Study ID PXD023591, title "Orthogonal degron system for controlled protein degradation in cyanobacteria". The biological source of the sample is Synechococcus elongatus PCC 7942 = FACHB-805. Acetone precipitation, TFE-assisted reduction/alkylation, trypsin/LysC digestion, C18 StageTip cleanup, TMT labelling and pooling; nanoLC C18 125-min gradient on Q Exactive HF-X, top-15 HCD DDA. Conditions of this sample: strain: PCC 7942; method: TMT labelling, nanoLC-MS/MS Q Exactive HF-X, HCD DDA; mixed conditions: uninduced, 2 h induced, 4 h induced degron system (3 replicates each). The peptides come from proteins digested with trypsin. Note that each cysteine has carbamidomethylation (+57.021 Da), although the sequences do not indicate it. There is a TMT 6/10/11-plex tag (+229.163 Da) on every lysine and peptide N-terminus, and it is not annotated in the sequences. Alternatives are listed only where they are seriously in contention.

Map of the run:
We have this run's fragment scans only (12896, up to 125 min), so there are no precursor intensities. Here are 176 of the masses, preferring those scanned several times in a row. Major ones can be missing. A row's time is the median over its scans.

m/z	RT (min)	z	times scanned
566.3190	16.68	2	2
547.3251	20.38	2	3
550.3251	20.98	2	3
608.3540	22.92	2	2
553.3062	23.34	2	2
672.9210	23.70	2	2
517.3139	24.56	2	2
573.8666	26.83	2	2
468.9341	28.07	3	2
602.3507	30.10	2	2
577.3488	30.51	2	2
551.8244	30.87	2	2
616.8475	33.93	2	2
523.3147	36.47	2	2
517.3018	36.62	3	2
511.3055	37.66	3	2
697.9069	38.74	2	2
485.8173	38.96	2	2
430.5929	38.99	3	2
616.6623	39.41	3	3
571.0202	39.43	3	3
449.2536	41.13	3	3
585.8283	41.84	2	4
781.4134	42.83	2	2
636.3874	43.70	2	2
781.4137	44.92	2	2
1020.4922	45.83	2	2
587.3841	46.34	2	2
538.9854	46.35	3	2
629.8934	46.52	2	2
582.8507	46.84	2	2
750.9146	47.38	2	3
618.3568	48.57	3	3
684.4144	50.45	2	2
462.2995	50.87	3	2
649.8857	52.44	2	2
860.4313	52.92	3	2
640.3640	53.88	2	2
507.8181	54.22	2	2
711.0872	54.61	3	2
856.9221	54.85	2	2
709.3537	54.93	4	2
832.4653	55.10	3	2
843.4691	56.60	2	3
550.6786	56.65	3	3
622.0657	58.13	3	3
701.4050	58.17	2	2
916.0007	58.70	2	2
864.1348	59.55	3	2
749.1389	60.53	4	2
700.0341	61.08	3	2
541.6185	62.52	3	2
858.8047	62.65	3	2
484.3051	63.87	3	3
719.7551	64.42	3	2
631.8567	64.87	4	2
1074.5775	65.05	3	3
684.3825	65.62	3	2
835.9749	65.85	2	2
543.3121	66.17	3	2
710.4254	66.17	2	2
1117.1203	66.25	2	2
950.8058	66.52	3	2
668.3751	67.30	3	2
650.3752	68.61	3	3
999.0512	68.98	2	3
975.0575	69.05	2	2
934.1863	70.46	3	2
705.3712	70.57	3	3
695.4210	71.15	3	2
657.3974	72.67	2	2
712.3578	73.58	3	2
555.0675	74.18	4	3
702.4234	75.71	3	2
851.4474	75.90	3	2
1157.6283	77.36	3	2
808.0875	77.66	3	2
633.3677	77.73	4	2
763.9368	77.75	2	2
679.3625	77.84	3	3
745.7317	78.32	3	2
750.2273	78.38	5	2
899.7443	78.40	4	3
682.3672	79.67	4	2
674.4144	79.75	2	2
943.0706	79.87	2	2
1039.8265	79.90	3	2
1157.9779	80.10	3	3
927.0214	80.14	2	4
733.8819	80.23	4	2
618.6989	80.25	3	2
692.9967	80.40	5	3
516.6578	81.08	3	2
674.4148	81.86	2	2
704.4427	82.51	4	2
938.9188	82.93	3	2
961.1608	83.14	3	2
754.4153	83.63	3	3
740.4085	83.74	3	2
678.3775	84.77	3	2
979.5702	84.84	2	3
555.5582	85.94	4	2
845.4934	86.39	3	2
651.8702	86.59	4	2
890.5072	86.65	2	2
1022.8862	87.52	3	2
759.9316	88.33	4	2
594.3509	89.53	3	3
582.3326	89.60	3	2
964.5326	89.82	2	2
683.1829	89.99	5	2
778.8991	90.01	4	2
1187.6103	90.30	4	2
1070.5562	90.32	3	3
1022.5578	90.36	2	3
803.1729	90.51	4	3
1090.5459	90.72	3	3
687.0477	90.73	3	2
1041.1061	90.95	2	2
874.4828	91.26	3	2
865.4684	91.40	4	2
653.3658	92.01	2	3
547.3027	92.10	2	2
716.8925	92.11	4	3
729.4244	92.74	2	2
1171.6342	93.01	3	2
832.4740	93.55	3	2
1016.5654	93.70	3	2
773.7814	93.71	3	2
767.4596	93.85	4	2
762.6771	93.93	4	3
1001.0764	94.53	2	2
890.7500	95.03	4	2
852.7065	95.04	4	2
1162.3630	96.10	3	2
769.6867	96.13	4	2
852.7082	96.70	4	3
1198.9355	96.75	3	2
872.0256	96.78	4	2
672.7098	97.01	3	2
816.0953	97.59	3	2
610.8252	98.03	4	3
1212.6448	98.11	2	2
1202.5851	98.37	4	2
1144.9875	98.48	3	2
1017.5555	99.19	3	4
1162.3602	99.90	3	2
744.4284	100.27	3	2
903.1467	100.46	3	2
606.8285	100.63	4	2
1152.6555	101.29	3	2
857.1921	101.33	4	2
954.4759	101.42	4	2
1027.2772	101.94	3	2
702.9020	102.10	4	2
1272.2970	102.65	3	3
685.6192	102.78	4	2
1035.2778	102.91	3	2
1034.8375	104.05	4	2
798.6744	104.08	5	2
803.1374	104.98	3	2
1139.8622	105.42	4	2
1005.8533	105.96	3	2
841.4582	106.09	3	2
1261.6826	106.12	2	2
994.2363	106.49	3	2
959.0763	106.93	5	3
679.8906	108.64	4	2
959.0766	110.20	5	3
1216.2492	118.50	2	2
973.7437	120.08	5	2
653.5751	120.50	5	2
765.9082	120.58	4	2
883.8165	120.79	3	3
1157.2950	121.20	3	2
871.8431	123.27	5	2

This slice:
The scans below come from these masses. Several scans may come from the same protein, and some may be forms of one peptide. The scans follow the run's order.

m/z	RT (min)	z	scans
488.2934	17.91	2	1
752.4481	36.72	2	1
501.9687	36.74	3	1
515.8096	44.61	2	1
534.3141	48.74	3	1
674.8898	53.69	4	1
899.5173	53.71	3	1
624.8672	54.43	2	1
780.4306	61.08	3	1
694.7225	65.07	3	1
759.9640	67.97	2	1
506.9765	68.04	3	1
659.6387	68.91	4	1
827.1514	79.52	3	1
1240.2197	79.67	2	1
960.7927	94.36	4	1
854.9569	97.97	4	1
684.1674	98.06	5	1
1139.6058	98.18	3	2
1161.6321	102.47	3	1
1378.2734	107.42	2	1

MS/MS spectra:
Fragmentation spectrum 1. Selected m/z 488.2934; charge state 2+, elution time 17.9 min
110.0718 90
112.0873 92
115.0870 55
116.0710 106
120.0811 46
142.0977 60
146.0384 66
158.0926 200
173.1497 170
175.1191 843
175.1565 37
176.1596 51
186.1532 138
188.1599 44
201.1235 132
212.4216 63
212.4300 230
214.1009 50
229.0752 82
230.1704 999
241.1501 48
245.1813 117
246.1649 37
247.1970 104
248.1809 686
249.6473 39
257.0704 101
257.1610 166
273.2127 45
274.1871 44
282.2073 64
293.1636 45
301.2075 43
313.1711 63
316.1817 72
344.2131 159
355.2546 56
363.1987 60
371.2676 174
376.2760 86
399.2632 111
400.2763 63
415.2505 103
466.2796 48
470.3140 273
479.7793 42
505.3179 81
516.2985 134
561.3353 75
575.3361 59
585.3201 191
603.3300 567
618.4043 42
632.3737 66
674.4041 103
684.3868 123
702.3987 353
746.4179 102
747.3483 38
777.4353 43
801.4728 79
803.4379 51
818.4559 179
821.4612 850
Annotation: y1 +R at 175.12, y2 +V at 274.19, y5 +TSV at 561.34, y6 +A at 632.37, b1 +N at 344.21, b2 +A at 415.25, b3 +T at 516.30, b4 +S at 603.33, b5 +V at 702.40, b6 +V at 801.47, y1-NH3 at 158.09, y2-NH3 at 257.16, b4-H2O at 585.32, b5-H2O at 684.39, a4 at 575.34, a5 at 674.40, parent-NH3^2 at 479.78, imm(R-NH3) at 112.09, cleaved tag at 230.17
Leading candidate: NATSVVR
Confidence: 99%

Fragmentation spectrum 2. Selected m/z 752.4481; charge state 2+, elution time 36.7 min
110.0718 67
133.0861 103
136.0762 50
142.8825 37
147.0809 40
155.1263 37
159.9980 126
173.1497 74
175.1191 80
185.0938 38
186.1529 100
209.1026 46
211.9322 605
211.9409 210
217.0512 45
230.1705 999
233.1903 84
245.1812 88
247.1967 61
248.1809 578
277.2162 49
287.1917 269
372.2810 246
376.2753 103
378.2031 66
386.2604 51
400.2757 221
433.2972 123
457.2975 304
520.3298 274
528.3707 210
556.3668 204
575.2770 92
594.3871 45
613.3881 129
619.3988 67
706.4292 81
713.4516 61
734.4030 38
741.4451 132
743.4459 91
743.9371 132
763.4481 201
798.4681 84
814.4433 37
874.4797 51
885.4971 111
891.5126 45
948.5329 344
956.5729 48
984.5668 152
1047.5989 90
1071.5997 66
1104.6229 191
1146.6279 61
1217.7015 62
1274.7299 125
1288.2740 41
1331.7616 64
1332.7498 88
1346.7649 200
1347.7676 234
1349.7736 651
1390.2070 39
Annotation: y1 +K at 376.28, y2 +G at 433.30, y3 +S at 520.33, y4 +V at 619.40, y5 +S at 706.43, y6 +G at 763.45, y7 +Q at 891.51, y8 +G at 948.53, y9 +V at 1047.60, y10 +G at 1104.62, y11 +I at 1217.70, b1 +G at 287.19, b2 +I at 400.28, b3 +G at 457.30, b4 +V at 556.37, b5 +G at 613.39, b6 +Q at 741.45, b7 +G at 798.47, b8 +S at 885.50, b9 +V at 984.57, b10 +S at 1071.60, y7-NH3 at 874.48, a2 at 372.28, a4 at 528.37, a6 at 713.45, a9 at 956.57, parent-H2O^2 at 743.45, parent-NH3^2 at 743.94, cleaved tag at 230.17
Leading candidate: GIGVGQGSVSGK
Confidence: 99%

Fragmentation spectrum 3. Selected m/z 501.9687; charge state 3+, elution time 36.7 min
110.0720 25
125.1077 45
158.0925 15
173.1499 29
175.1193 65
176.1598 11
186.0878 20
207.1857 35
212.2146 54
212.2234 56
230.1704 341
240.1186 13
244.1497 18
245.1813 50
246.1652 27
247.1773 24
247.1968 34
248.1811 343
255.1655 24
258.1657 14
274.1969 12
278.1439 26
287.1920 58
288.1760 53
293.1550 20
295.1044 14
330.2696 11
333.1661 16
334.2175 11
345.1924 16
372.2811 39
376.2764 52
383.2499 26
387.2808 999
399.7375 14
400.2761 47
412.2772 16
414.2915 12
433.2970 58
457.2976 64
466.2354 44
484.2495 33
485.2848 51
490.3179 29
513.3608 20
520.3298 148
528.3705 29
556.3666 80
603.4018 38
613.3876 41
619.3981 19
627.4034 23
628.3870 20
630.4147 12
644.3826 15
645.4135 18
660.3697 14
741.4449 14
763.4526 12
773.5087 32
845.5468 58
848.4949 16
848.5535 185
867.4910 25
The same neutral mass as scan 2, in a different charge state and at about the same time. Shared peaks include that scan's b4, b5, b6, y1, y2, y3, y4 and y6.
Annotation: y1 +K at 376.28, y2 +G at 433.30, y3 +S at 520.33, y4 +V at 619.40, y6 +GS at 763.45, b1 +G at 287.19, b2 +I at 400.28, b3 +G at 457.30, b4 +V at 556.37, b5 +G at 613.39, b6 +Q at 741.44, b8-H2O at 867.49, a2 at 372.28, a4 at 528.37, cleaved tag at 230.17
Leading candidate: GIGVGQGSVSGK
Confidence: 99%

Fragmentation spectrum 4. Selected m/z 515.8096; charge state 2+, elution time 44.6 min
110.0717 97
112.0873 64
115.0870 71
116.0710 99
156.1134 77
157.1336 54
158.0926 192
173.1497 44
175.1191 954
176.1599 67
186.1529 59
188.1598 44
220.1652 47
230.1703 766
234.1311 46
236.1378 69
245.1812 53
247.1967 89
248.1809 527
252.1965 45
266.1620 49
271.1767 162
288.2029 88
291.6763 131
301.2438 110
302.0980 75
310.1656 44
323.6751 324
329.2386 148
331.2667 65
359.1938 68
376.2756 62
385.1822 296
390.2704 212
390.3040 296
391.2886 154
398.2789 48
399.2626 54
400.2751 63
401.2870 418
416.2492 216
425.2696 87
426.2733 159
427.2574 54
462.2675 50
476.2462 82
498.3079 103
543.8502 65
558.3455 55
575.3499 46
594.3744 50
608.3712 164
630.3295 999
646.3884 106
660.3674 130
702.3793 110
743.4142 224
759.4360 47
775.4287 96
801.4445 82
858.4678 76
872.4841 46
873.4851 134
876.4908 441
Annotation: y1 +R at 175.12, y2 +L at 288.20, y3 +I at 401.29, y6 +ADD at 702.38, b1 +V at 329.24, b2 +A at 400.28, b4 +DD at 630.33, b5 +I at 743.41, y1-NH3 at 158.09, y2-NH3 at 271.18, y4-H2O at 498.31, a1 at 301.24, internal-ADD at 302.10, imm(R-NH3) at 112.09, cleaved tag at 230.17
Leading candidate: VADDILR
Confidence: 98%

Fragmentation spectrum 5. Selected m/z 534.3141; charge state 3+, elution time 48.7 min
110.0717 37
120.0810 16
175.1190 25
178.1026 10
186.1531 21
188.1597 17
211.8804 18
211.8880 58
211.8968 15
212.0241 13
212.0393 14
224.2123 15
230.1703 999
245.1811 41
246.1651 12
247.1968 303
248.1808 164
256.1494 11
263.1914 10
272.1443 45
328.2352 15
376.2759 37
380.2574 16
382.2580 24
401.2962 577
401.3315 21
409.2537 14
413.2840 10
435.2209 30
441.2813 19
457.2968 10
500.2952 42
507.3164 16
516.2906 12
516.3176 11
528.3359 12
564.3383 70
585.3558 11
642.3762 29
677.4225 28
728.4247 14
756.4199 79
Annotation: y1 +K at 376.28, y2 +M at 507.32, y3 +G at 564.34, y4 +I at 677.42, b3 +GLG at 457.30, b4 +A at 528.34, b5 +G at 585.36, b6 +G at 642.38, b7 +N at 756.42, a7 at 728.42, cleaved tag at 230.17
Leading candidate: GLGAGGNPAIGMK
Confidence: 90%

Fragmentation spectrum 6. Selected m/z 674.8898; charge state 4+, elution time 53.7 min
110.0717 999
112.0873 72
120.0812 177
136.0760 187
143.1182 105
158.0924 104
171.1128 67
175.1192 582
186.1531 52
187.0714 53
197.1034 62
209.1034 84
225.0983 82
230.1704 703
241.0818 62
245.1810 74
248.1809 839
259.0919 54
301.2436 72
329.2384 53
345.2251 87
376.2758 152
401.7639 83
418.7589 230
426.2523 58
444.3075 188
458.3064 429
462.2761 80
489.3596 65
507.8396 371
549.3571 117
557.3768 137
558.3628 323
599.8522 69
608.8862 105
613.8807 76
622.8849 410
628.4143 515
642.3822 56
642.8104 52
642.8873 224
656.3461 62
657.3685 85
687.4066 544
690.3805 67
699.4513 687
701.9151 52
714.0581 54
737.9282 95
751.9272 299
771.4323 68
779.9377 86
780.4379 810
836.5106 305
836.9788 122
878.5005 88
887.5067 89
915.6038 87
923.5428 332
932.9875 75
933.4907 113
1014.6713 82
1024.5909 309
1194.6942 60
Annotation: y1 +R at 175.12, y3 +GL at 345.23, y4 +I at 458.31, y5 +V at 557.38, y6 +A at 628.41, y7 +A at 699.45, y8 +H at 836.51, y8^2 at 418.76, y9 +S at 923.54, y9^2 at 462.28, y10 +T at 1024.59, y12 +GL at 1194.69, b4^2 at 401.76, b5 +I at 915.60, b6 +V at 1014.67, b6^2 at 507.84, b7^2 +T at 558.36, b8^2 +E at 622.88, b9^2 +E at 687.41, b10^2 +E at 751.93, b11^2 +G at 780.44, b12^2 +L at 836.98, b13^2 +T at 887.51, b16^3 +SHA at 690.38, b17^3 +A at 714.06, y1-NH3 at 158.09, b7-H2O^2 at 549.36, b8-H2O^2 at 613.88, b11-H2O^2 at 771.43, b13-H2O^2 at 878.50, internal-GI-CO at 143.12, internal-GI at 171.11, internal-EG at 187.07, internal-SH-CO at 197.10, internal-HA at 209.10, internal-SH at 225.10, internal-EE-H2O at 241.08, internal-EE at 259.09, imm(H) at 110.07, imm(R-NH3) at 112.09, cleaved tag at 230.17
Leading candidate: KASGIVTEEEGLTSHAAVIGLR
Confidence: 99%

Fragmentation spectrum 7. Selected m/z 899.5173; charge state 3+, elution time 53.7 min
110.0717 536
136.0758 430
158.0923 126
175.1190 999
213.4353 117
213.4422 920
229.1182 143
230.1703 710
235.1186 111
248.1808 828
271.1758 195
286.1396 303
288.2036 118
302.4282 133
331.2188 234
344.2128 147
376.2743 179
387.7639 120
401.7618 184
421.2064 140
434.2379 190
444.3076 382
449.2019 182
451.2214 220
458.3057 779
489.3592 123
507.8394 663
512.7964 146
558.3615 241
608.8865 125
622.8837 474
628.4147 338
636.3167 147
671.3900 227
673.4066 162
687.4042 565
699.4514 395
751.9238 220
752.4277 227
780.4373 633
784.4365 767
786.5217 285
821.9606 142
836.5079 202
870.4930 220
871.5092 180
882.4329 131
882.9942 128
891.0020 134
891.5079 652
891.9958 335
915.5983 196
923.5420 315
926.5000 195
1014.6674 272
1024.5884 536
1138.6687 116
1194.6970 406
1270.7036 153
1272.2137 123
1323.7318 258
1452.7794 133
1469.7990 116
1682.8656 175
Same neutral mass as scan 6, at another charge and at about the same time. The peaks in common include scan 6's y1, y4, y6, y7, y8, y9, y10 and y12.
Annotation: y1 +R at 175.12, y2 +L at 288.20, y4 +IG at 458.31, y6 +AV at 628.41, y7 +A at 699.45, y8 +H at 836.51, y9 +S at 923.54, y10 +T at 1024.59, y10^2 at 512.80, y12 +GL at 1194.70, y13 +E at 1323.73, y14 +E at 1452.78, y16 +TE at 1682.87, b4^2 at 401.76, b5 +I at 915.60, b6 +V at 1014.67, b6^2 at 507.84, b7^2 +T at 558.36, b8^2 +E at 622.88, b9^2 +E at 687.40, b10^2 +E at 751.92, b11^2 +G at 780.44, y1-NH3 at 158.09, y2-NH3 at 271.18, imm(H) at 110.07, cleaved tag at 230.17, b10^2+i at 752.43
Leading candidate: KASGIVTEEEGLTSHAAVIGLR
Confidence: 99%

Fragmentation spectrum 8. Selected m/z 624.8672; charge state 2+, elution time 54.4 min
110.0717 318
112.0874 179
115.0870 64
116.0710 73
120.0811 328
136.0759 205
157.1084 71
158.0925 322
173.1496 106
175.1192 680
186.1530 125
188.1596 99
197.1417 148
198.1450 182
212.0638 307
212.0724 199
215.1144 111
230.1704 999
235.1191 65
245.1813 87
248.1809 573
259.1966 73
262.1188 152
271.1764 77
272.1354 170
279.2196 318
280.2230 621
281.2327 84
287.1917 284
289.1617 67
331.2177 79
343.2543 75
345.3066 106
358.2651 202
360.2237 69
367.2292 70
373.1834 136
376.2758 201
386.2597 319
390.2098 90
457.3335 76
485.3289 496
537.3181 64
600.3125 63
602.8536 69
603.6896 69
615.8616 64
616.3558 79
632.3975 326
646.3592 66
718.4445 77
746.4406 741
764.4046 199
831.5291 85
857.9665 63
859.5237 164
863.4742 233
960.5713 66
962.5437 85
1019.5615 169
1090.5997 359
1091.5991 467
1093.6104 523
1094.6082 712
Annotation: y1 +R at 175.12, y3 +GG at 289.16, y4 +T at 390.21, y7 +FNI at 764.40, y8 +V at 863.47, y9 +V at 962.54, b1 +G at 287.19, b2 +V at 386.26, b3 +V at 485.33, b4 +F at 632.40, b5 +N at 746.44, b6 +I at 859.52, b7 +T at 960.57, y1-H2O at 157.11, y1-NH3 at 158.09, y2-NH3 at 215.11, y3-NH3 at 272.14, y4-NH3 at 373.18, y6-NH3 at 600.31, a1 at 259.20, a2 at 358.27, a3 at 457.33, a5 at 718.44, a6 at 831.53, parent-H2O^2 at 615.86, parent-NH3^2 at 616.36, imm(R-NH3) at 112.09, imm(F) at 120.08, cleaved tag at 230.17
Leading candidate: GVVFNITGGR
Confidence: 99%

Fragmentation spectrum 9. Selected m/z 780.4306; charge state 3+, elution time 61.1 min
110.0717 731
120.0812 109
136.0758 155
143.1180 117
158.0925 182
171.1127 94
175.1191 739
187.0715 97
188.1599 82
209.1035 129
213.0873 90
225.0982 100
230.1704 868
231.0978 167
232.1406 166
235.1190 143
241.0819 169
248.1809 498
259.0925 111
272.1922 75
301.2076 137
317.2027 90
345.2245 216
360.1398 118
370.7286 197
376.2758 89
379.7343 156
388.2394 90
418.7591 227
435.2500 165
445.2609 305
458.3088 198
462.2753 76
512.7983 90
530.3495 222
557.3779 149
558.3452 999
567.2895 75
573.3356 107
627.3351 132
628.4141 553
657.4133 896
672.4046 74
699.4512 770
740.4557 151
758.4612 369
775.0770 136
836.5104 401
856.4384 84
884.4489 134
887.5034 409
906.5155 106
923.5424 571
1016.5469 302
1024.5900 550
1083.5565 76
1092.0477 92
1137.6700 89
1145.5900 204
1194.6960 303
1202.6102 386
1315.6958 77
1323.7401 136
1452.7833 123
Against scan 7, this peptide measures about 357.26 Da lighter. The peaks in common include that scan's y7, y8, y9, y10, y10^2, y12, y13 and y14. Moved by the same mass: scan 7's b5 to 558.35 (b4 here), b6 to 657.41 (b5 here).
Annotation: y1 +R at 175.12, y3 +GL at 345.22, y4 +I at 458.31, y5 +V at 557.38, y6 +A at 628.41, y7 +A at 699.45, y8 +H at 836.51, y8^2 at 418.76, y9 +S at 923.54, y9^2 at 462.28, y10 +T at 1024.59, y10^2 at 512.80, y11 +L at 1137.67, y12 +G at 1194.70, y13 +E at 1323.74, y14 +E at 1452.78, b1 +A at 301.21, b2 +S at 388.24, b3 +G at 445.26, b4 +I at 558.35, b5 +V at 657.41, b6 +T at 758.46, b7 +E at 887.50, b8 +E at 1016.55, b9 +E at 1145.59, b10 +G at 1202.61, b11 +L at 1315.70, b15^2 at 856.44, y1-NH3 at 158.09, y9-NH3 at 906.52, b6-H2O at 740.46, a4 at 530.35, internal-GI-CO at 143.12, internal-GI at 171.11, internal-EG at 187.07, internal-HA at 209.10, internal-TE-H2O at 213.09, internal-SH at 225.10, internal-TE at 231.10, internal-EE-H2O at 241.08, internal-EE at 259.09, internal-TEE at 360.14, imm(H) at 110.07, cleaved tag at 230.17
Leading candidate: ASGIVTEEEGLTSHAAVIGLR
Confidence: 99%

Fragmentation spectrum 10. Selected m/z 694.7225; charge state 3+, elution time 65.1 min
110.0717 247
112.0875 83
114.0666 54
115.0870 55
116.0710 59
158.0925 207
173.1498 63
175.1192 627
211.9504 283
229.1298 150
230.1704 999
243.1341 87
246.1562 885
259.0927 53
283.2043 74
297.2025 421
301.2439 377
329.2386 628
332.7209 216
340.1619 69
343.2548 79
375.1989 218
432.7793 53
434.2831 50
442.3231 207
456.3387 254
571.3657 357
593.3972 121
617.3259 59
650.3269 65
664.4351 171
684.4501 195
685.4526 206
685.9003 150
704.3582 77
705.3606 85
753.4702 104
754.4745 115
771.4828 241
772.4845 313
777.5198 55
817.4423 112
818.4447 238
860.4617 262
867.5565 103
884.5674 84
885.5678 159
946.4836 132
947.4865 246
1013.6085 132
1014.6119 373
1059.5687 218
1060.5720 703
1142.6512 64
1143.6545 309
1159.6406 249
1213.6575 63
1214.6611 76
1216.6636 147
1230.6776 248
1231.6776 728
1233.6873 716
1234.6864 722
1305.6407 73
Annotation: y1 +R at 175.12, y5 at 650.33, y7 +PI at 860.46, y11 at 1305.64, b1 +L at 343.25, b2 +L at 456.34, b3 +H at 593.40, b3^2 at 297.20, b4 +A at 664.44, b4^2 at 332.72, b5 +I at 777.52, b6^2 +S at 432.78, y1-NH3 at 158.09, imm(H) at 110.07, imm(R-NH3) at 112.09, cleaved tag at 230.17
Leading candidate: LLHAISEQTPIQEAFR
Confidence: 98%

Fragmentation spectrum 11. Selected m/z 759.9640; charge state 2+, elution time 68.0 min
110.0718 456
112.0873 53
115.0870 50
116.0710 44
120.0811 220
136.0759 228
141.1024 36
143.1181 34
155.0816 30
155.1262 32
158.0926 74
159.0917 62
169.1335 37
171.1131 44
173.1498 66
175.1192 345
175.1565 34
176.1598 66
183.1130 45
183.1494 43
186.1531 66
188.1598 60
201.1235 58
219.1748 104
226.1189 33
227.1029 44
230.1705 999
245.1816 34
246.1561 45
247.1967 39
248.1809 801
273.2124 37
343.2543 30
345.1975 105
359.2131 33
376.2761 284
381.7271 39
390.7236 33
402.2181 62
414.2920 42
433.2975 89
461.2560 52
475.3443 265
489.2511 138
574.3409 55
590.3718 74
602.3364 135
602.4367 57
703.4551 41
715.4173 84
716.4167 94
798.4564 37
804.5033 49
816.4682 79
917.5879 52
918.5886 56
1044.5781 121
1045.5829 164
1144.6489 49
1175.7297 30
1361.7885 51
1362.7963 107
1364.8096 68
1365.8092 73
Annotation: y1 +K at 376.28, y2 +V at 475.34, y3 +D at 590.37, y4 +L at 703.46, y5 +T at 804.50, y6 +L at 917.59, b1 +D at 345.20, b2 +G at 402.22, b3 +S at 489.25, b4 +I at 602.34, b5 +L at 715.42, b6 +T at 816.47, b8 +LD at 1044.58, b6-H2O at 798.46, a3 at 461.26, a4 at 574.34, cleaved tag at 230.17, y6+i at 918.59
Leading candidate: DGSILTLDVK
Confidence: 99%

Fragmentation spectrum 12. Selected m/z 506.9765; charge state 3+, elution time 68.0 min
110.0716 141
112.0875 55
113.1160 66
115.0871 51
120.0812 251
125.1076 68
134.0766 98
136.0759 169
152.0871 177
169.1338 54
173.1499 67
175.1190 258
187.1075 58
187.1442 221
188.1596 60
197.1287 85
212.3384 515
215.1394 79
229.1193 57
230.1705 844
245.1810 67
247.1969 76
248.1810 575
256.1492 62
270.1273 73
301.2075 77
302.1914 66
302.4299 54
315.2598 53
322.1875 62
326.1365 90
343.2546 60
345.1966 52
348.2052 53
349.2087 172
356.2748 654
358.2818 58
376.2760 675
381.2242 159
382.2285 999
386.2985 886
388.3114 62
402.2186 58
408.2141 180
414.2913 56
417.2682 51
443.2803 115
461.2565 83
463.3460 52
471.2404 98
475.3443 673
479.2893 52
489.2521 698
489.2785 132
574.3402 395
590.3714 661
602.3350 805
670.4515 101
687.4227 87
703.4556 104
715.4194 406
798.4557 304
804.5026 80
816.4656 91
The same neutral mass as scan 11, at another charge and at about the same time. Shared peaks include scan 11's b4, b5, b6, y1, y2, y3, y4 and y5.
Annotation: y1 +K at 376.28, y2 +V at 475.34, y3 +D at 590.37, y4 +L at 703.46, y5 +T at 804.50, b1 +D at 345.20, b2 +G at 402.22, b3 +S at 489.25, b4 +I at 602.34, b5 +L at 715.42, b6 +T at 816.47, b3-H2O at 471.24, b6-H2O at 798.46, a3 at 461.26, a4 at 574.34, a5 at 687.42, cleaved tag at 230.17
Leading candidate: DGSILTLDVK
Confidence: 99%

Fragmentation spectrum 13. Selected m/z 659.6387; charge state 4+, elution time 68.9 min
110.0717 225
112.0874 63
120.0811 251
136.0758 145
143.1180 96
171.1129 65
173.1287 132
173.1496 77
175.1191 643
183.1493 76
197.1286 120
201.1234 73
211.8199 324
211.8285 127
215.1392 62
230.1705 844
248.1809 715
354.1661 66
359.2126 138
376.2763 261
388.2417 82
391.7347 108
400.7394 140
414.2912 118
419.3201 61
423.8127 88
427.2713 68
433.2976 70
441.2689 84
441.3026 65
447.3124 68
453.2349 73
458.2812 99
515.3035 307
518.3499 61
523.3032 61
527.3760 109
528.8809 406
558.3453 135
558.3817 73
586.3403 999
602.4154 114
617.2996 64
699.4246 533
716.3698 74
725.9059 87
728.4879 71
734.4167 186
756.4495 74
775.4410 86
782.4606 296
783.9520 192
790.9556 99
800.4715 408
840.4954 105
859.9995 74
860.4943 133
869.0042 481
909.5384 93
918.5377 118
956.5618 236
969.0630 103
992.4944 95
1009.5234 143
Annotation: y1 +R at 175.12, y3 +GR at 388.24, y8 at 1009.52, y10^2 +TK at 734.42, y11^2 +V at 783.95, y12^2 +I at 840.50, y13^2 +G at 869.00, y14^2 +V at 918.54, y15^2 +T at 969.06, b1 +E at 359.21, b2 +V at 458.28, b3 +G at 515.30, b4 +A at 586.34, b5 +L at 699.42, b6 +T at 800.47, b8 +VG at 956.56, y8-NH3 at 992.49, y10-NH3^2 at 725.91, y11-NH3^2 at 775.44, y13-H2O^2 at 860.00, y13-NH3^2 at 860.49, y14-H2O^2 at 909.54, b6-H2O at 782.46, a4 at 558.35, internal-GI-CO at 143.12, internal-GI at 171.11, internal-TV-CO at 173.13, internal-LT-H2O at 197.13, internal-TV at 201.12, internal-LT at 215.14, internal-VTK at 558.38, imm(R-NH3) at 112.09, imm(F) at 120.08, cleaved tag at 230.17
Leading candidate: EVGALTVGIVTKPFTFEGRR
Confidence: 99%

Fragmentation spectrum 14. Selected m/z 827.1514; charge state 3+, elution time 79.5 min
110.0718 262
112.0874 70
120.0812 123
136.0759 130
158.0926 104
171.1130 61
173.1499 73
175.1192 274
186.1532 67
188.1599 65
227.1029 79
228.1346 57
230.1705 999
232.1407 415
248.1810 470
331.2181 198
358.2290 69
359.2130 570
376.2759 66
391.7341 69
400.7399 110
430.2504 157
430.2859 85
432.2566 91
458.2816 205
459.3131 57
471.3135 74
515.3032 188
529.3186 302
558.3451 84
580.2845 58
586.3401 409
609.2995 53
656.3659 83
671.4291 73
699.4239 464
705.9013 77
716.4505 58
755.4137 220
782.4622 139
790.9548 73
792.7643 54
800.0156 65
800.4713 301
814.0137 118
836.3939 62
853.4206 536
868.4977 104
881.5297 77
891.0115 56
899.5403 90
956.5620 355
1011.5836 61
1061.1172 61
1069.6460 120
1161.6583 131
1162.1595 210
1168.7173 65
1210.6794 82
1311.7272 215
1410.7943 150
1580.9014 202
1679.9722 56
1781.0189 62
Relative to scan 13, the neutral mass is about 156.09 Da lighter. Shared peaks include scan 13's b1, b2, b3, b4, b5, b6, b8 and y1. Shifted by that mass, divided by the ion's charge: that scan's y8 to 853.42 (y7 here), y10^2 to 656.37 (y9^2 here), y11^2 to 705.90 (y10^2 here), y13^2 to 790.95 (y12^2 here), y15^2 to 891.01 (y14^2 here).
Annotation: y1 +R at 175.12, y2 +G at 232.14, y5 +TFE at 609.30, y7 +PF at 853.42, y8 +K at 1210.68, y9 +T at 1311.73, y9^2 at 656.37, y10 +V at 1410.79, y10^2 at 705.90, y12 +GI at 1580.90, y12^2 at 790.95, y13 +V at 1679.97, y14 +T at 1781.02, y14^2 at 891.01, y17^2 +GAL at 1011.58, y18^2 +V at 1061.12, b1 +E at 359.21, b2 +V at 458.28, b3 +G at 515.30, b4 +A at 586.34, b5 +L at 699.42, b6 +T at 800.47, b7 +V at 899.54, b8 +G at 956.56, b9 +I at 1069.65, b10 +V at 1168.72, b12^2 +TK at 814.01, y1-NH3 at 158.09, y7-NH3 at 836.39, b6-H2O at 782.46, b7-H2O at 881.53, a1 at 331.22, a2 at 430.29, a4 at 558.35, a5 at 671.43, internal-GI at 171.11, internal-VGA at 228.13, internal-TK at 459.31, imm(R-NH3) at 112.09, imm(F) at 120.08, cleaved tag at 230.17
Leading candidate: EVGALTVGIVTKPFTFEGR
Confidence: 99%

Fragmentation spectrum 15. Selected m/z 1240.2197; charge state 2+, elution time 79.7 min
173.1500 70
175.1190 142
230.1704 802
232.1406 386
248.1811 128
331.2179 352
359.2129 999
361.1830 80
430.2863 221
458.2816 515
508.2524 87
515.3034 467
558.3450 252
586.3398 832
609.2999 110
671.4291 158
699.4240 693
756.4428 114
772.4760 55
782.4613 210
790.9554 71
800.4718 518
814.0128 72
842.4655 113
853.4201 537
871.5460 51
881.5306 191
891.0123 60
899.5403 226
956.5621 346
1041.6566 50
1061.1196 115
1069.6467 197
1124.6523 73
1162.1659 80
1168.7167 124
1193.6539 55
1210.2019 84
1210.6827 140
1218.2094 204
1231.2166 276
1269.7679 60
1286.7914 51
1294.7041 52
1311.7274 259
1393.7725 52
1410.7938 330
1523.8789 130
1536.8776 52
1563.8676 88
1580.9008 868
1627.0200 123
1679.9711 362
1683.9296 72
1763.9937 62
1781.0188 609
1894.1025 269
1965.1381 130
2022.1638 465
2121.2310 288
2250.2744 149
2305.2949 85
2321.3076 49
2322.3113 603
The same neutral mass as scan 14, in a different charge state and at about the same time. Shared peaks include scan 14's y9, y10, y12, y12^2, y13, y14, y14^2 and y18^2.
Annotation: y1 +R at 175.12, y2 +G at 232.14, y3 +E at 361.18, y4 +F at 508.25, y5 +T at 609.30, y7 +PF at 853.42, y8 +K at 1210.68, y9 +T at 1311.73, y10 +V at 1410.79, y11 +I at 1523.88, y12 +G at 1580.90, y12^2 at 790.96, y13 +V at 1679.97, y14 +T at 1781.02, y14^2 at 891.01, y15 +L at 1894.10, y16 +A at 1965.14, y17 +G at 2022.16, y18 +V at 2121.23, y18^2 at 1061.12, b1 +E at 359.21, b2 +V at 458.28, b3 +G at 515.30, b4 +A at 586.34, b5 +L at 699.42, b6 +T at 800.47, b7 +V at 899.54, b8 +G at 956.56, b9 +I at 1069.65, b10 +V at 1168.72, b11 +T at 1269.77, b12 +K at 1627.02, b12^2 at 814.01, b17^2 at 1124.65, y8-NH3 at 1193.65, y9-NH3 at 1294.70, y10-NH3 at 1393.77, y12-NH3 at 1563.87, y14-NH3 at 1763.99, b6-H2O at 782.46, b7-H2O at 881.53, a1 at 331.22, a2 at 430.29, a4 at 558.35, a5 at 671.43, a6 at 772.48, a7 at 871.55, a9 at 1041.66, parent-H2O^2 at 1231.22, cleaved tag at 230.17
Leading candidate: EVGALTVGIVTKPFTFEGR
Confidence: 99%

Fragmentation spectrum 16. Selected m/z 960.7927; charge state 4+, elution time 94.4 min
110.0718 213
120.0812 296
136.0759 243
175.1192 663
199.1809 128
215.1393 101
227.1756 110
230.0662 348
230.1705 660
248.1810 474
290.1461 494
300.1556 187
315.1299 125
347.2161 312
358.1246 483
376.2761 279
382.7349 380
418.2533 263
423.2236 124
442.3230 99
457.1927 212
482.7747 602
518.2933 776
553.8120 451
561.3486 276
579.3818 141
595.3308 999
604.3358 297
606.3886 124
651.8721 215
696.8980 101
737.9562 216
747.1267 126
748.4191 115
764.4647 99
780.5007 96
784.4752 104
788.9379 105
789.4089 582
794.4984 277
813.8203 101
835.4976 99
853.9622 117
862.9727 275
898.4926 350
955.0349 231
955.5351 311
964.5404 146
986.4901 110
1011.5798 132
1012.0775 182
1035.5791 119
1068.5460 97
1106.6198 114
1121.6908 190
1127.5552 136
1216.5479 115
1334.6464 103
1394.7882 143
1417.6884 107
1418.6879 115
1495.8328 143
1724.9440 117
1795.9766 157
Annotation: y1 +K at 376.28, y7 at 1121.69, y7^2 at 561.35, y10 +SAD at 1394.79, y11 +T at 1495.83, y11^2 at 748.42, y13 +TQ at 1724.94, y13^2 at 862.97, y14 +A at 1795.98, y14^2 at 898.49, y15^2 +I at 955.03, y16^2 +L at 1011.58, b2 +VI at 442.32, b3 +H at 579.38, b4^2 +N at 347.22, b5 +A at 764.46, b5^2 at 382.73, b6 +A at 835.50, b6^2 at 418.25, b7 +E at 964.54, b7^2 at 482.77, b8 +A at 1035.58, b8^2 at 518.29, b9 +A at 1106.62, b9^2 at 553.81, b10^2 +T at 604.34, b14^2 at 788.94, y13-H2O^2 at 853.96, b10-H2O^2 at 595.33, b11-H2O^2 at 651.87, internal-IL-CO at 199.18, internal-TL at 215.14, internal-IL at 227.18, internal-GEI at 300.16, internal-QGE at 315.13, imm(H) at 110.07, imm(Y) at 136.08, cleaved tag at 230.17, y15^2+i at 955.54, y16^2+i at 1012.08
Leading candidate: VIHNAAEAATLAQGEILIATQTSADYIEAIRK
Confidence: 99%

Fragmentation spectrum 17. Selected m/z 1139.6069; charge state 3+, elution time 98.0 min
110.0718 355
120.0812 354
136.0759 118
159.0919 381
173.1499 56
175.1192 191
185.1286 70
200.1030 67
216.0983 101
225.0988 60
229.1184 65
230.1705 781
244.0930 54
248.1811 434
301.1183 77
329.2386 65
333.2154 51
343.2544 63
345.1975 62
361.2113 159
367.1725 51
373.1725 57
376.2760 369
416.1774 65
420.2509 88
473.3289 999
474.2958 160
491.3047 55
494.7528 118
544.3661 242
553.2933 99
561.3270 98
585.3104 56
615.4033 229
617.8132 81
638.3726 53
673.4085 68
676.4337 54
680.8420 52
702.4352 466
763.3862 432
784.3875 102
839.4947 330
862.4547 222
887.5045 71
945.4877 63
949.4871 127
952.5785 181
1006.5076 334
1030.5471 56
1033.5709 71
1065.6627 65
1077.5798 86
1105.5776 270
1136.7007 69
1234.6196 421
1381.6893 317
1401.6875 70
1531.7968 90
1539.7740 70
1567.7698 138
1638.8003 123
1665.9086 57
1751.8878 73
Annotation: y1 +K at 376.28, y2 +P at 473.33, y3 +A at 544.37, y4 +A at 615.40, y5 +S at 702.44, y6 +H at 839.49, y6^2 at 420.25, y7 +L at 952.58, y8 +L at 1065.66, y9 +A at 1136.70, y14 at 1665.91, b1 +M at 361.21, b2 +I at 474.30, b3 +S at 561.33, b5 +SD at 763.39, b6 +V at 862.45, b7 +S at 949.49, b8 +G at 1006.51, b9 +V at 1105.58, b10 +E at 1234.62, b11 +F at 1381.69, b12 +W at 1567.77, b13 +A at 1638.80, b14 +L at 1751.89, a1 at 333.22, a9 at 1077.58, a12 at 1539.77, internal-AL at 185.13, internal-AQ at 200.10, internal-NT at 216.10, internal-HS at 225.10, internal-VE at 229.12, internal-HSAA at 367.17, internal-SGVE at 373.17, internal-TDAQ at 416.18, imm(H) at 110.07, imm(F) at 120.08, imm(W) at 159.09, cleaved tag at 230.17
Leading candidate: MISSDVSGVEFWALNTDAQALLHSAAPK
Confidence: 99%

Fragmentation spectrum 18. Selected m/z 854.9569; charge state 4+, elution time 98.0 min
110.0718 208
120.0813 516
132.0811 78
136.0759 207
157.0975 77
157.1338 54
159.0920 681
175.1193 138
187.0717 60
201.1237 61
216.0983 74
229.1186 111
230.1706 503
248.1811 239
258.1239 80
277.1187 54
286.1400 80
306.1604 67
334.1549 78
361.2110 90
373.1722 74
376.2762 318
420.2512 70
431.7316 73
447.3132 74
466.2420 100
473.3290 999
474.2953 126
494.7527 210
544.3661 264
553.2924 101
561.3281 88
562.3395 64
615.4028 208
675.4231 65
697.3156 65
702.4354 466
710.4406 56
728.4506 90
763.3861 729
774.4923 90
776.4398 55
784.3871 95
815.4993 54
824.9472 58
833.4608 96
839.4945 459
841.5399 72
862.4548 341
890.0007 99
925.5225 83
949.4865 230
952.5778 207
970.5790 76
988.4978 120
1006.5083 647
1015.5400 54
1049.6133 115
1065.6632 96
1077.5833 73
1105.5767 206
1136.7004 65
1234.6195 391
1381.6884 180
Same neutral mass as scan 17, at another charge and at about the same time. Shared peaks include scan 17's y3, y4, y5, y6, y6^2, y7, y8 and y9.
Annotation: y1 +K at 376.28, y2 +P at 473.33, y3 +A at 544.37, y4 +A at 615.40, y5 +S at 702.44, y6 +H at 839.49, y6^2 at 420.25, y7 +L at 952.58, y8 +L at 1065.66, y9 +A at 1136.70, y13^2 at 776.44, y14^2 +N at 833.46, y15^2 +L at 890.00, y16^2 +A at 925.52, b1 +M at 361.21, b2 +I at 474.30, b3 +S at 561.33, b5 +SD at 763.39, b6 +V at 862.45, b7 +S at 949.49, b8 +G at 1006.51, b9 +V at 1105.58, b10 +E at 1234.62, b11 +F at 1381.69, y14-NH3^2 at 824.95, b8-H2O at 988.50, a9 at 1077.58, internal-GV at 157.10, internal-DA at 187.07, internal-IS at 201.12, internal-NT at 216.10, internal-VE at 229.12, internal-WA at 258.12, internal-EF at 277.12, internal-GVE at 286.14, internal-FW-CO at 306.16, internal-FW at 334.15, internal-SGVE at 373.17, imm(H) at 110.07, imm(F) at 120.08, imm(W) at 159.09, cleaved tag at 230.17
Leading candidate: MISSDVSGVEFWALNTDAQALLHSAAPK
Confidence: 99%

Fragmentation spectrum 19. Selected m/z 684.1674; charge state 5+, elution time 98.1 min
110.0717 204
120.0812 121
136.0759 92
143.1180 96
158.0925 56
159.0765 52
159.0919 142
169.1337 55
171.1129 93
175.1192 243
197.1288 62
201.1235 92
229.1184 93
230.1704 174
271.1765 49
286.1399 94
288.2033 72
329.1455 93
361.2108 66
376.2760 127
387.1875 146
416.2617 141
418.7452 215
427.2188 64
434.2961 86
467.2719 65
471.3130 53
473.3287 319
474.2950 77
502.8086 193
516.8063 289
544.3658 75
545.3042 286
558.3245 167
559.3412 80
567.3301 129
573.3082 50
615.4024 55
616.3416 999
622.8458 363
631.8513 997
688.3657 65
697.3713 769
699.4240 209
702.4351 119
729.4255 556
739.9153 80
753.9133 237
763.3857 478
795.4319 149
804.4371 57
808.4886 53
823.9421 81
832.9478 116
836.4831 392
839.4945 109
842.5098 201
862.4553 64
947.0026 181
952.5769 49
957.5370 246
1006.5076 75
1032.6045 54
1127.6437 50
The same neutral mass as scan 17, at another charge and at about the same time. Recurring here: scan 17's b8, y1, y2, y3, y4, y5, y6 and y7.
Annotation: y1 +K at 376.28, y2 +P at 473.33, y3 +A at 544.37, y4 +A at 615.40, y5 +S at 702.44, y6 +H at 839.49, y7 +L at 952.58, y20^3 at 804.44, b1 +M at 361.21, b2 +I at 474.30, b5 +SSD at 763.39, b6 +V at 862.46, b8 +SG at 1006.51, imm(H) at 110.07, imm(F) at 120.08, imm(W) at 159.09, cleaved tag at 230.17
Leading candidate: MISSDVSGVEFWALNTDAQALLHSAAPK
Confidence: 90%
Likely co-fragmented peptide: IQVEHPVTEMITGLDLIAEQIR, charge 4, m/z 684.38; its peaks: y1 at 175.12, y2 at 288.20, y3 at 416.26, b2 at 471.31, y4 at 545.30, y5 at 616.34, b4 at 699.42, y6 at 729.43, b5 at 836.48, y7 at 842.51, y8 at 957.54, b7 at 1032.60, y10 at 1127.64

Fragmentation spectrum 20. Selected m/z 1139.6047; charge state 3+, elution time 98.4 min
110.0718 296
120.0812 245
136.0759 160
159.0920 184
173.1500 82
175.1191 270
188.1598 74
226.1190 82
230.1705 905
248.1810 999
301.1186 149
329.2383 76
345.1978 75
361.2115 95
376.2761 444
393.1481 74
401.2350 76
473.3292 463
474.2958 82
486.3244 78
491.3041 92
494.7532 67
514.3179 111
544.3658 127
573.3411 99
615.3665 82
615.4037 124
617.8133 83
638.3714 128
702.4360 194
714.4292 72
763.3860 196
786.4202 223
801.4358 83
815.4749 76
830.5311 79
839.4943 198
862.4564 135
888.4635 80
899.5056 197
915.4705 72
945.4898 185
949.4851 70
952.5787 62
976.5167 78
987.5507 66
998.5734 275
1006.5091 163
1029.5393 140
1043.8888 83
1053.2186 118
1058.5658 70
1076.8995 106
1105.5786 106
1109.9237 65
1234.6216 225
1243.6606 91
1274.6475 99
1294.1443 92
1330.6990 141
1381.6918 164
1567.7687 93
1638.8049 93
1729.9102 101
The same neutral mass as scan 18, in a different charge state and at about the same time. The peaks in common include that scan's b11, y1, y2, y3, y4, y5, y6 and y7.
Annotation: y1 +K at 376.28, y2 +P at 473.33, y3 +A at 544.37, y4 +A at 615.40, y5 +S at 702.44, y6 +H at 839.49, y7 +L at 952.58, b1 +M at 361.21, b2 +I at 474.30, b5 +SSD at 763.39, b6 +V at 862.46, b7 +S at 949.49, b8 +G at 1006.51, b9 +V at 1105.58, b10 +E at 1234.62, b11 +F at 1381.69, b12 +W at 1567.77, b13 +A at 1638.80, imm(H) at 110.07, imm(F) at 120.08, imm(W) at 159.09, cleaved tag at 230.17
Leading candidate: MISSDVSGVEFWALNTDAQALLHSAAPK
Confidence: 99%

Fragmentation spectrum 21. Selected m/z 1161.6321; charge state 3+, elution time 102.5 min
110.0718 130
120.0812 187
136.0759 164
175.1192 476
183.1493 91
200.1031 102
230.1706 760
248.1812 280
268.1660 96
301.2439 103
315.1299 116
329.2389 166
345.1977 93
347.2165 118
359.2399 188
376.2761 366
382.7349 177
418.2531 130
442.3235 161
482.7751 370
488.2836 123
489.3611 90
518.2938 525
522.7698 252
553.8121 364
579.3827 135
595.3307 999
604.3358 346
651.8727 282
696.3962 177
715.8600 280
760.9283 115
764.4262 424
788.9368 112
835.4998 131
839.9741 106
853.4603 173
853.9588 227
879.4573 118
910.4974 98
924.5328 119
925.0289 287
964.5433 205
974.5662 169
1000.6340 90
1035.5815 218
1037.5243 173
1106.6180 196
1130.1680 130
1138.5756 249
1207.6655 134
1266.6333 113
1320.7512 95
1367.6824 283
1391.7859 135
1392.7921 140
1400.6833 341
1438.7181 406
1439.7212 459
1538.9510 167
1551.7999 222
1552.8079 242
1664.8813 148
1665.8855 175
Relative to scan 16, this peptide measures about 357.27 Da lighter. The peaks in common include that scan's b7, b7^2, b8, b8^2, b9, b9^2, b10^2 and b14^2. Moved by the same mass: scan 16's y7 to 764.43 (y6 here), y10 to 1037.52 (y9 here), y11 to 1138.58 (y10 here), y13 to 1367.68 (y12 here), y14 to 1438.72 (y13 here).
Annotation: y1 +R at 175.12, y3 +AI at 359.24, y4 +E at 488.28, y6 +YI at 764.43, y7 +D at 879.46, y9 +SA at 1037.52, y10 +T at 1138.58, y11 +Q at 1266.63, y12 +T at 1367.68, y13 +A at 1438.72, y14 +I at 1551.80, y15 +L at 1664.88, b1 +V at 329.24, b2 +I at 442.32, b3 +H at 579.38, b4^2 +N at 347.22, b5^2 +A at 382.73, b6 +A at 835.50, b6^2 at 418.25, b7 +E at 964.54, b7^2 at 482.78, b8 +A at 1035.58, b8^2 at 518.29, b9 +A at 1106.62, b9^2 at 553.81, b10 +T at 1207.67, b10^2 at 604.34, b11 +L at 1320.75, b12 +A at 1391.79, b12^2 at 696.40, b14^2 +QG at 788.94, b15^2 +E at 853.46, b10-H2O^2 at 595.33, b11-H2O^2 at 651.87, a1 at 301.24, internal-AQ at 200.10, internal-QGE at 315.13, imm(H) at 110.07, imm(Y) at 136.08, cleaved tag at 230.17, b15^2+i at 853.96, b12+i at 1392.79, y13+i at 1439.72, y14+i at 1552.81, y15+i at 1665.89
Leading candidate: VIHNAAEAATLAQGEILIATQTSADYIEAIR
Confidence: 99%

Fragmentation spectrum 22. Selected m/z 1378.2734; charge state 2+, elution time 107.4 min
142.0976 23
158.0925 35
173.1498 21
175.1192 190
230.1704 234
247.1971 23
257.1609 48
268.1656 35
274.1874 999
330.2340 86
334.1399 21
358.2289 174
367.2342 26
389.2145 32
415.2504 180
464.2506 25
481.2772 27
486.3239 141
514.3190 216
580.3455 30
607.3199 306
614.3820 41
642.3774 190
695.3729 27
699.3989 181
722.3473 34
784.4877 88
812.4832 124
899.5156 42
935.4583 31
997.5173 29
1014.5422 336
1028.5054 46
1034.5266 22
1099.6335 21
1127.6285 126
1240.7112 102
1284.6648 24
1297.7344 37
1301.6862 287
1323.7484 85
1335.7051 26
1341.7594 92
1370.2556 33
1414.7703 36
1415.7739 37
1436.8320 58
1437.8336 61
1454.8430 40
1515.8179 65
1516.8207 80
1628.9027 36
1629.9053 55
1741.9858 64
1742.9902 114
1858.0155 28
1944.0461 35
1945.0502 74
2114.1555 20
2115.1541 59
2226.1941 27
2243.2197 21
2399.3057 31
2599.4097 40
Annotation: y1 +R at 175.12, y2 +V at 274.19, y3 +D at 389.21, y5 +FA at 607.32, y6 +D at 722.35, y8 +NV at 935.46, y9 +V at 1034.53, y12 +PGL at 1301.69, y13 +I at 1414.77, y14 +T at 1515.82, y15 +I at 1628.90, y16 +I at 1741.99, y18 +SD at 1944.05, y20 +GI at 2114.16, b1 +Q at 358.23, b2 +G at 415.25, b3 +V at 514.32, b4 +Q at 642.38, b5 +G at 699.40, b6 +I at 812.48, b7 +S at 899.52, b8 +D at 1014.54, b9 +I at 1127.63, b10 +I at 1240.71, b11 +T at 1341.76, b12 +I at 1454.84, y1-NH3 at 158.09, y2-NH3 at 257.16, y12-NH3 at 1284.66, b8-NH3 at 997.52, b11-H2O at 1323.75, b12-H2O at 1436.83, a1 at 330.23, a3 at 486.32, a4 at 614.38, a6 at 784.49, a9 at 1099.63, internal-IPG at 268.17, internal-DFA at 334.14, internal-PGLV at 367.23, internal-PGLVN at 481.28, internal-PGLVNV at 580.35, cleaved tag at 230.17, y13+i at 1415.77, b12-H2O+i at 1437.83, y14+i at 1516.82, y15+i at 1629.91, y16+i at 1742.99, y18+i at 1945.05
Leading candidate: QGVQGISDIITIPGLVNVDFADVR
Confidence: 99%

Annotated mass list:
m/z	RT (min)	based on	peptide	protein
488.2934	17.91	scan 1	NATSVVR	Pyruvate kinase (Q31S39)
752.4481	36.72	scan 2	GIGVGQGSVSGK	Pyruvate kinase (Q31S39)
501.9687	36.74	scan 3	GIGVGQGSVSGK	Pyruvate kinase (Q31S39)
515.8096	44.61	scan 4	VADDILR	ftsZ
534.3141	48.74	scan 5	GLGAGGNPAIGMK	ftsZ
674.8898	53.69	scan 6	KASGIVTEEEGLTSHAAVIGLR	Pyruvate kinase (Q31S39)
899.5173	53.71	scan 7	KASGIVTEEEGLTSHAAVIGLR	Pyruvate kinase (Q31S39)
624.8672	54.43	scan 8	GVVFNITGGR	ftsZ
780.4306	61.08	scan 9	ASGIVTEEEGLTSHAAVIGLR	Pyruvate kinase (Q31S39)
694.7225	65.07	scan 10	LLHAISEQTPIQEAFR	ftsZ
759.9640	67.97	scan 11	DGSILTLDVK	Pyruvate kinase (Q31S39)
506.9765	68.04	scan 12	DGSILTLDVK	Pyruvate kinase (Q31S39)
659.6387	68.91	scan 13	EVGALTVGIVTKPFTFEGRR	ftsZ
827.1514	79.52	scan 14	EVGALTVGIVTKPFTFEGR	ftsZ
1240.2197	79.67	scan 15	EVGALTVGIVTKPFTFEGR	ftsZ
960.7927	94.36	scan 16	VIHNAAEAATLAQGEILIATQTSADYIEAIRK	Pyruvate kinase (Q31S39)
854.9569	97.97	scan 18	MISSDVSGVEFWALNTDAQALLHSAAPK	ftsZ
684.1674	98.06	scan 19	MISSDVSGVEFWALNTDAQALLHSAAPK	ftsZ
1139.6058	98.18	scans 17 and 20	MISSDVSGVEFWALNTDAQALLHSAAPK	ftsZ
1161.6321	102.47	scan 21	VIHNAAEAATLAQGEILIATQTSADYIEAIR	Pyruvate kinase (Q31S39)
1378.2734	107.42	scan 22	QGVQGISDIITIPGLVNVDFADVR	ftsZ

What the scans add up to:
- Scans 1, 2, 3, 6, 7, 9, 11, 12, 16 and 21: 7 peptides of Pyruvate kinase (Synpcc7942_0098, Q31S39). These scans cover residues 481-492, 495-547 and 558-574 of its 594 residues.
- Scans 4, 5, 8, 10, 13, 14, 15, 17, 18, 19, 20 and 22: 8 peptides of Cell division protein FtsZ (ftsZ, O85785). These scans cover residues 56-83, 94-106, 149-168, 195-241 and 285-294 of its 393 residues.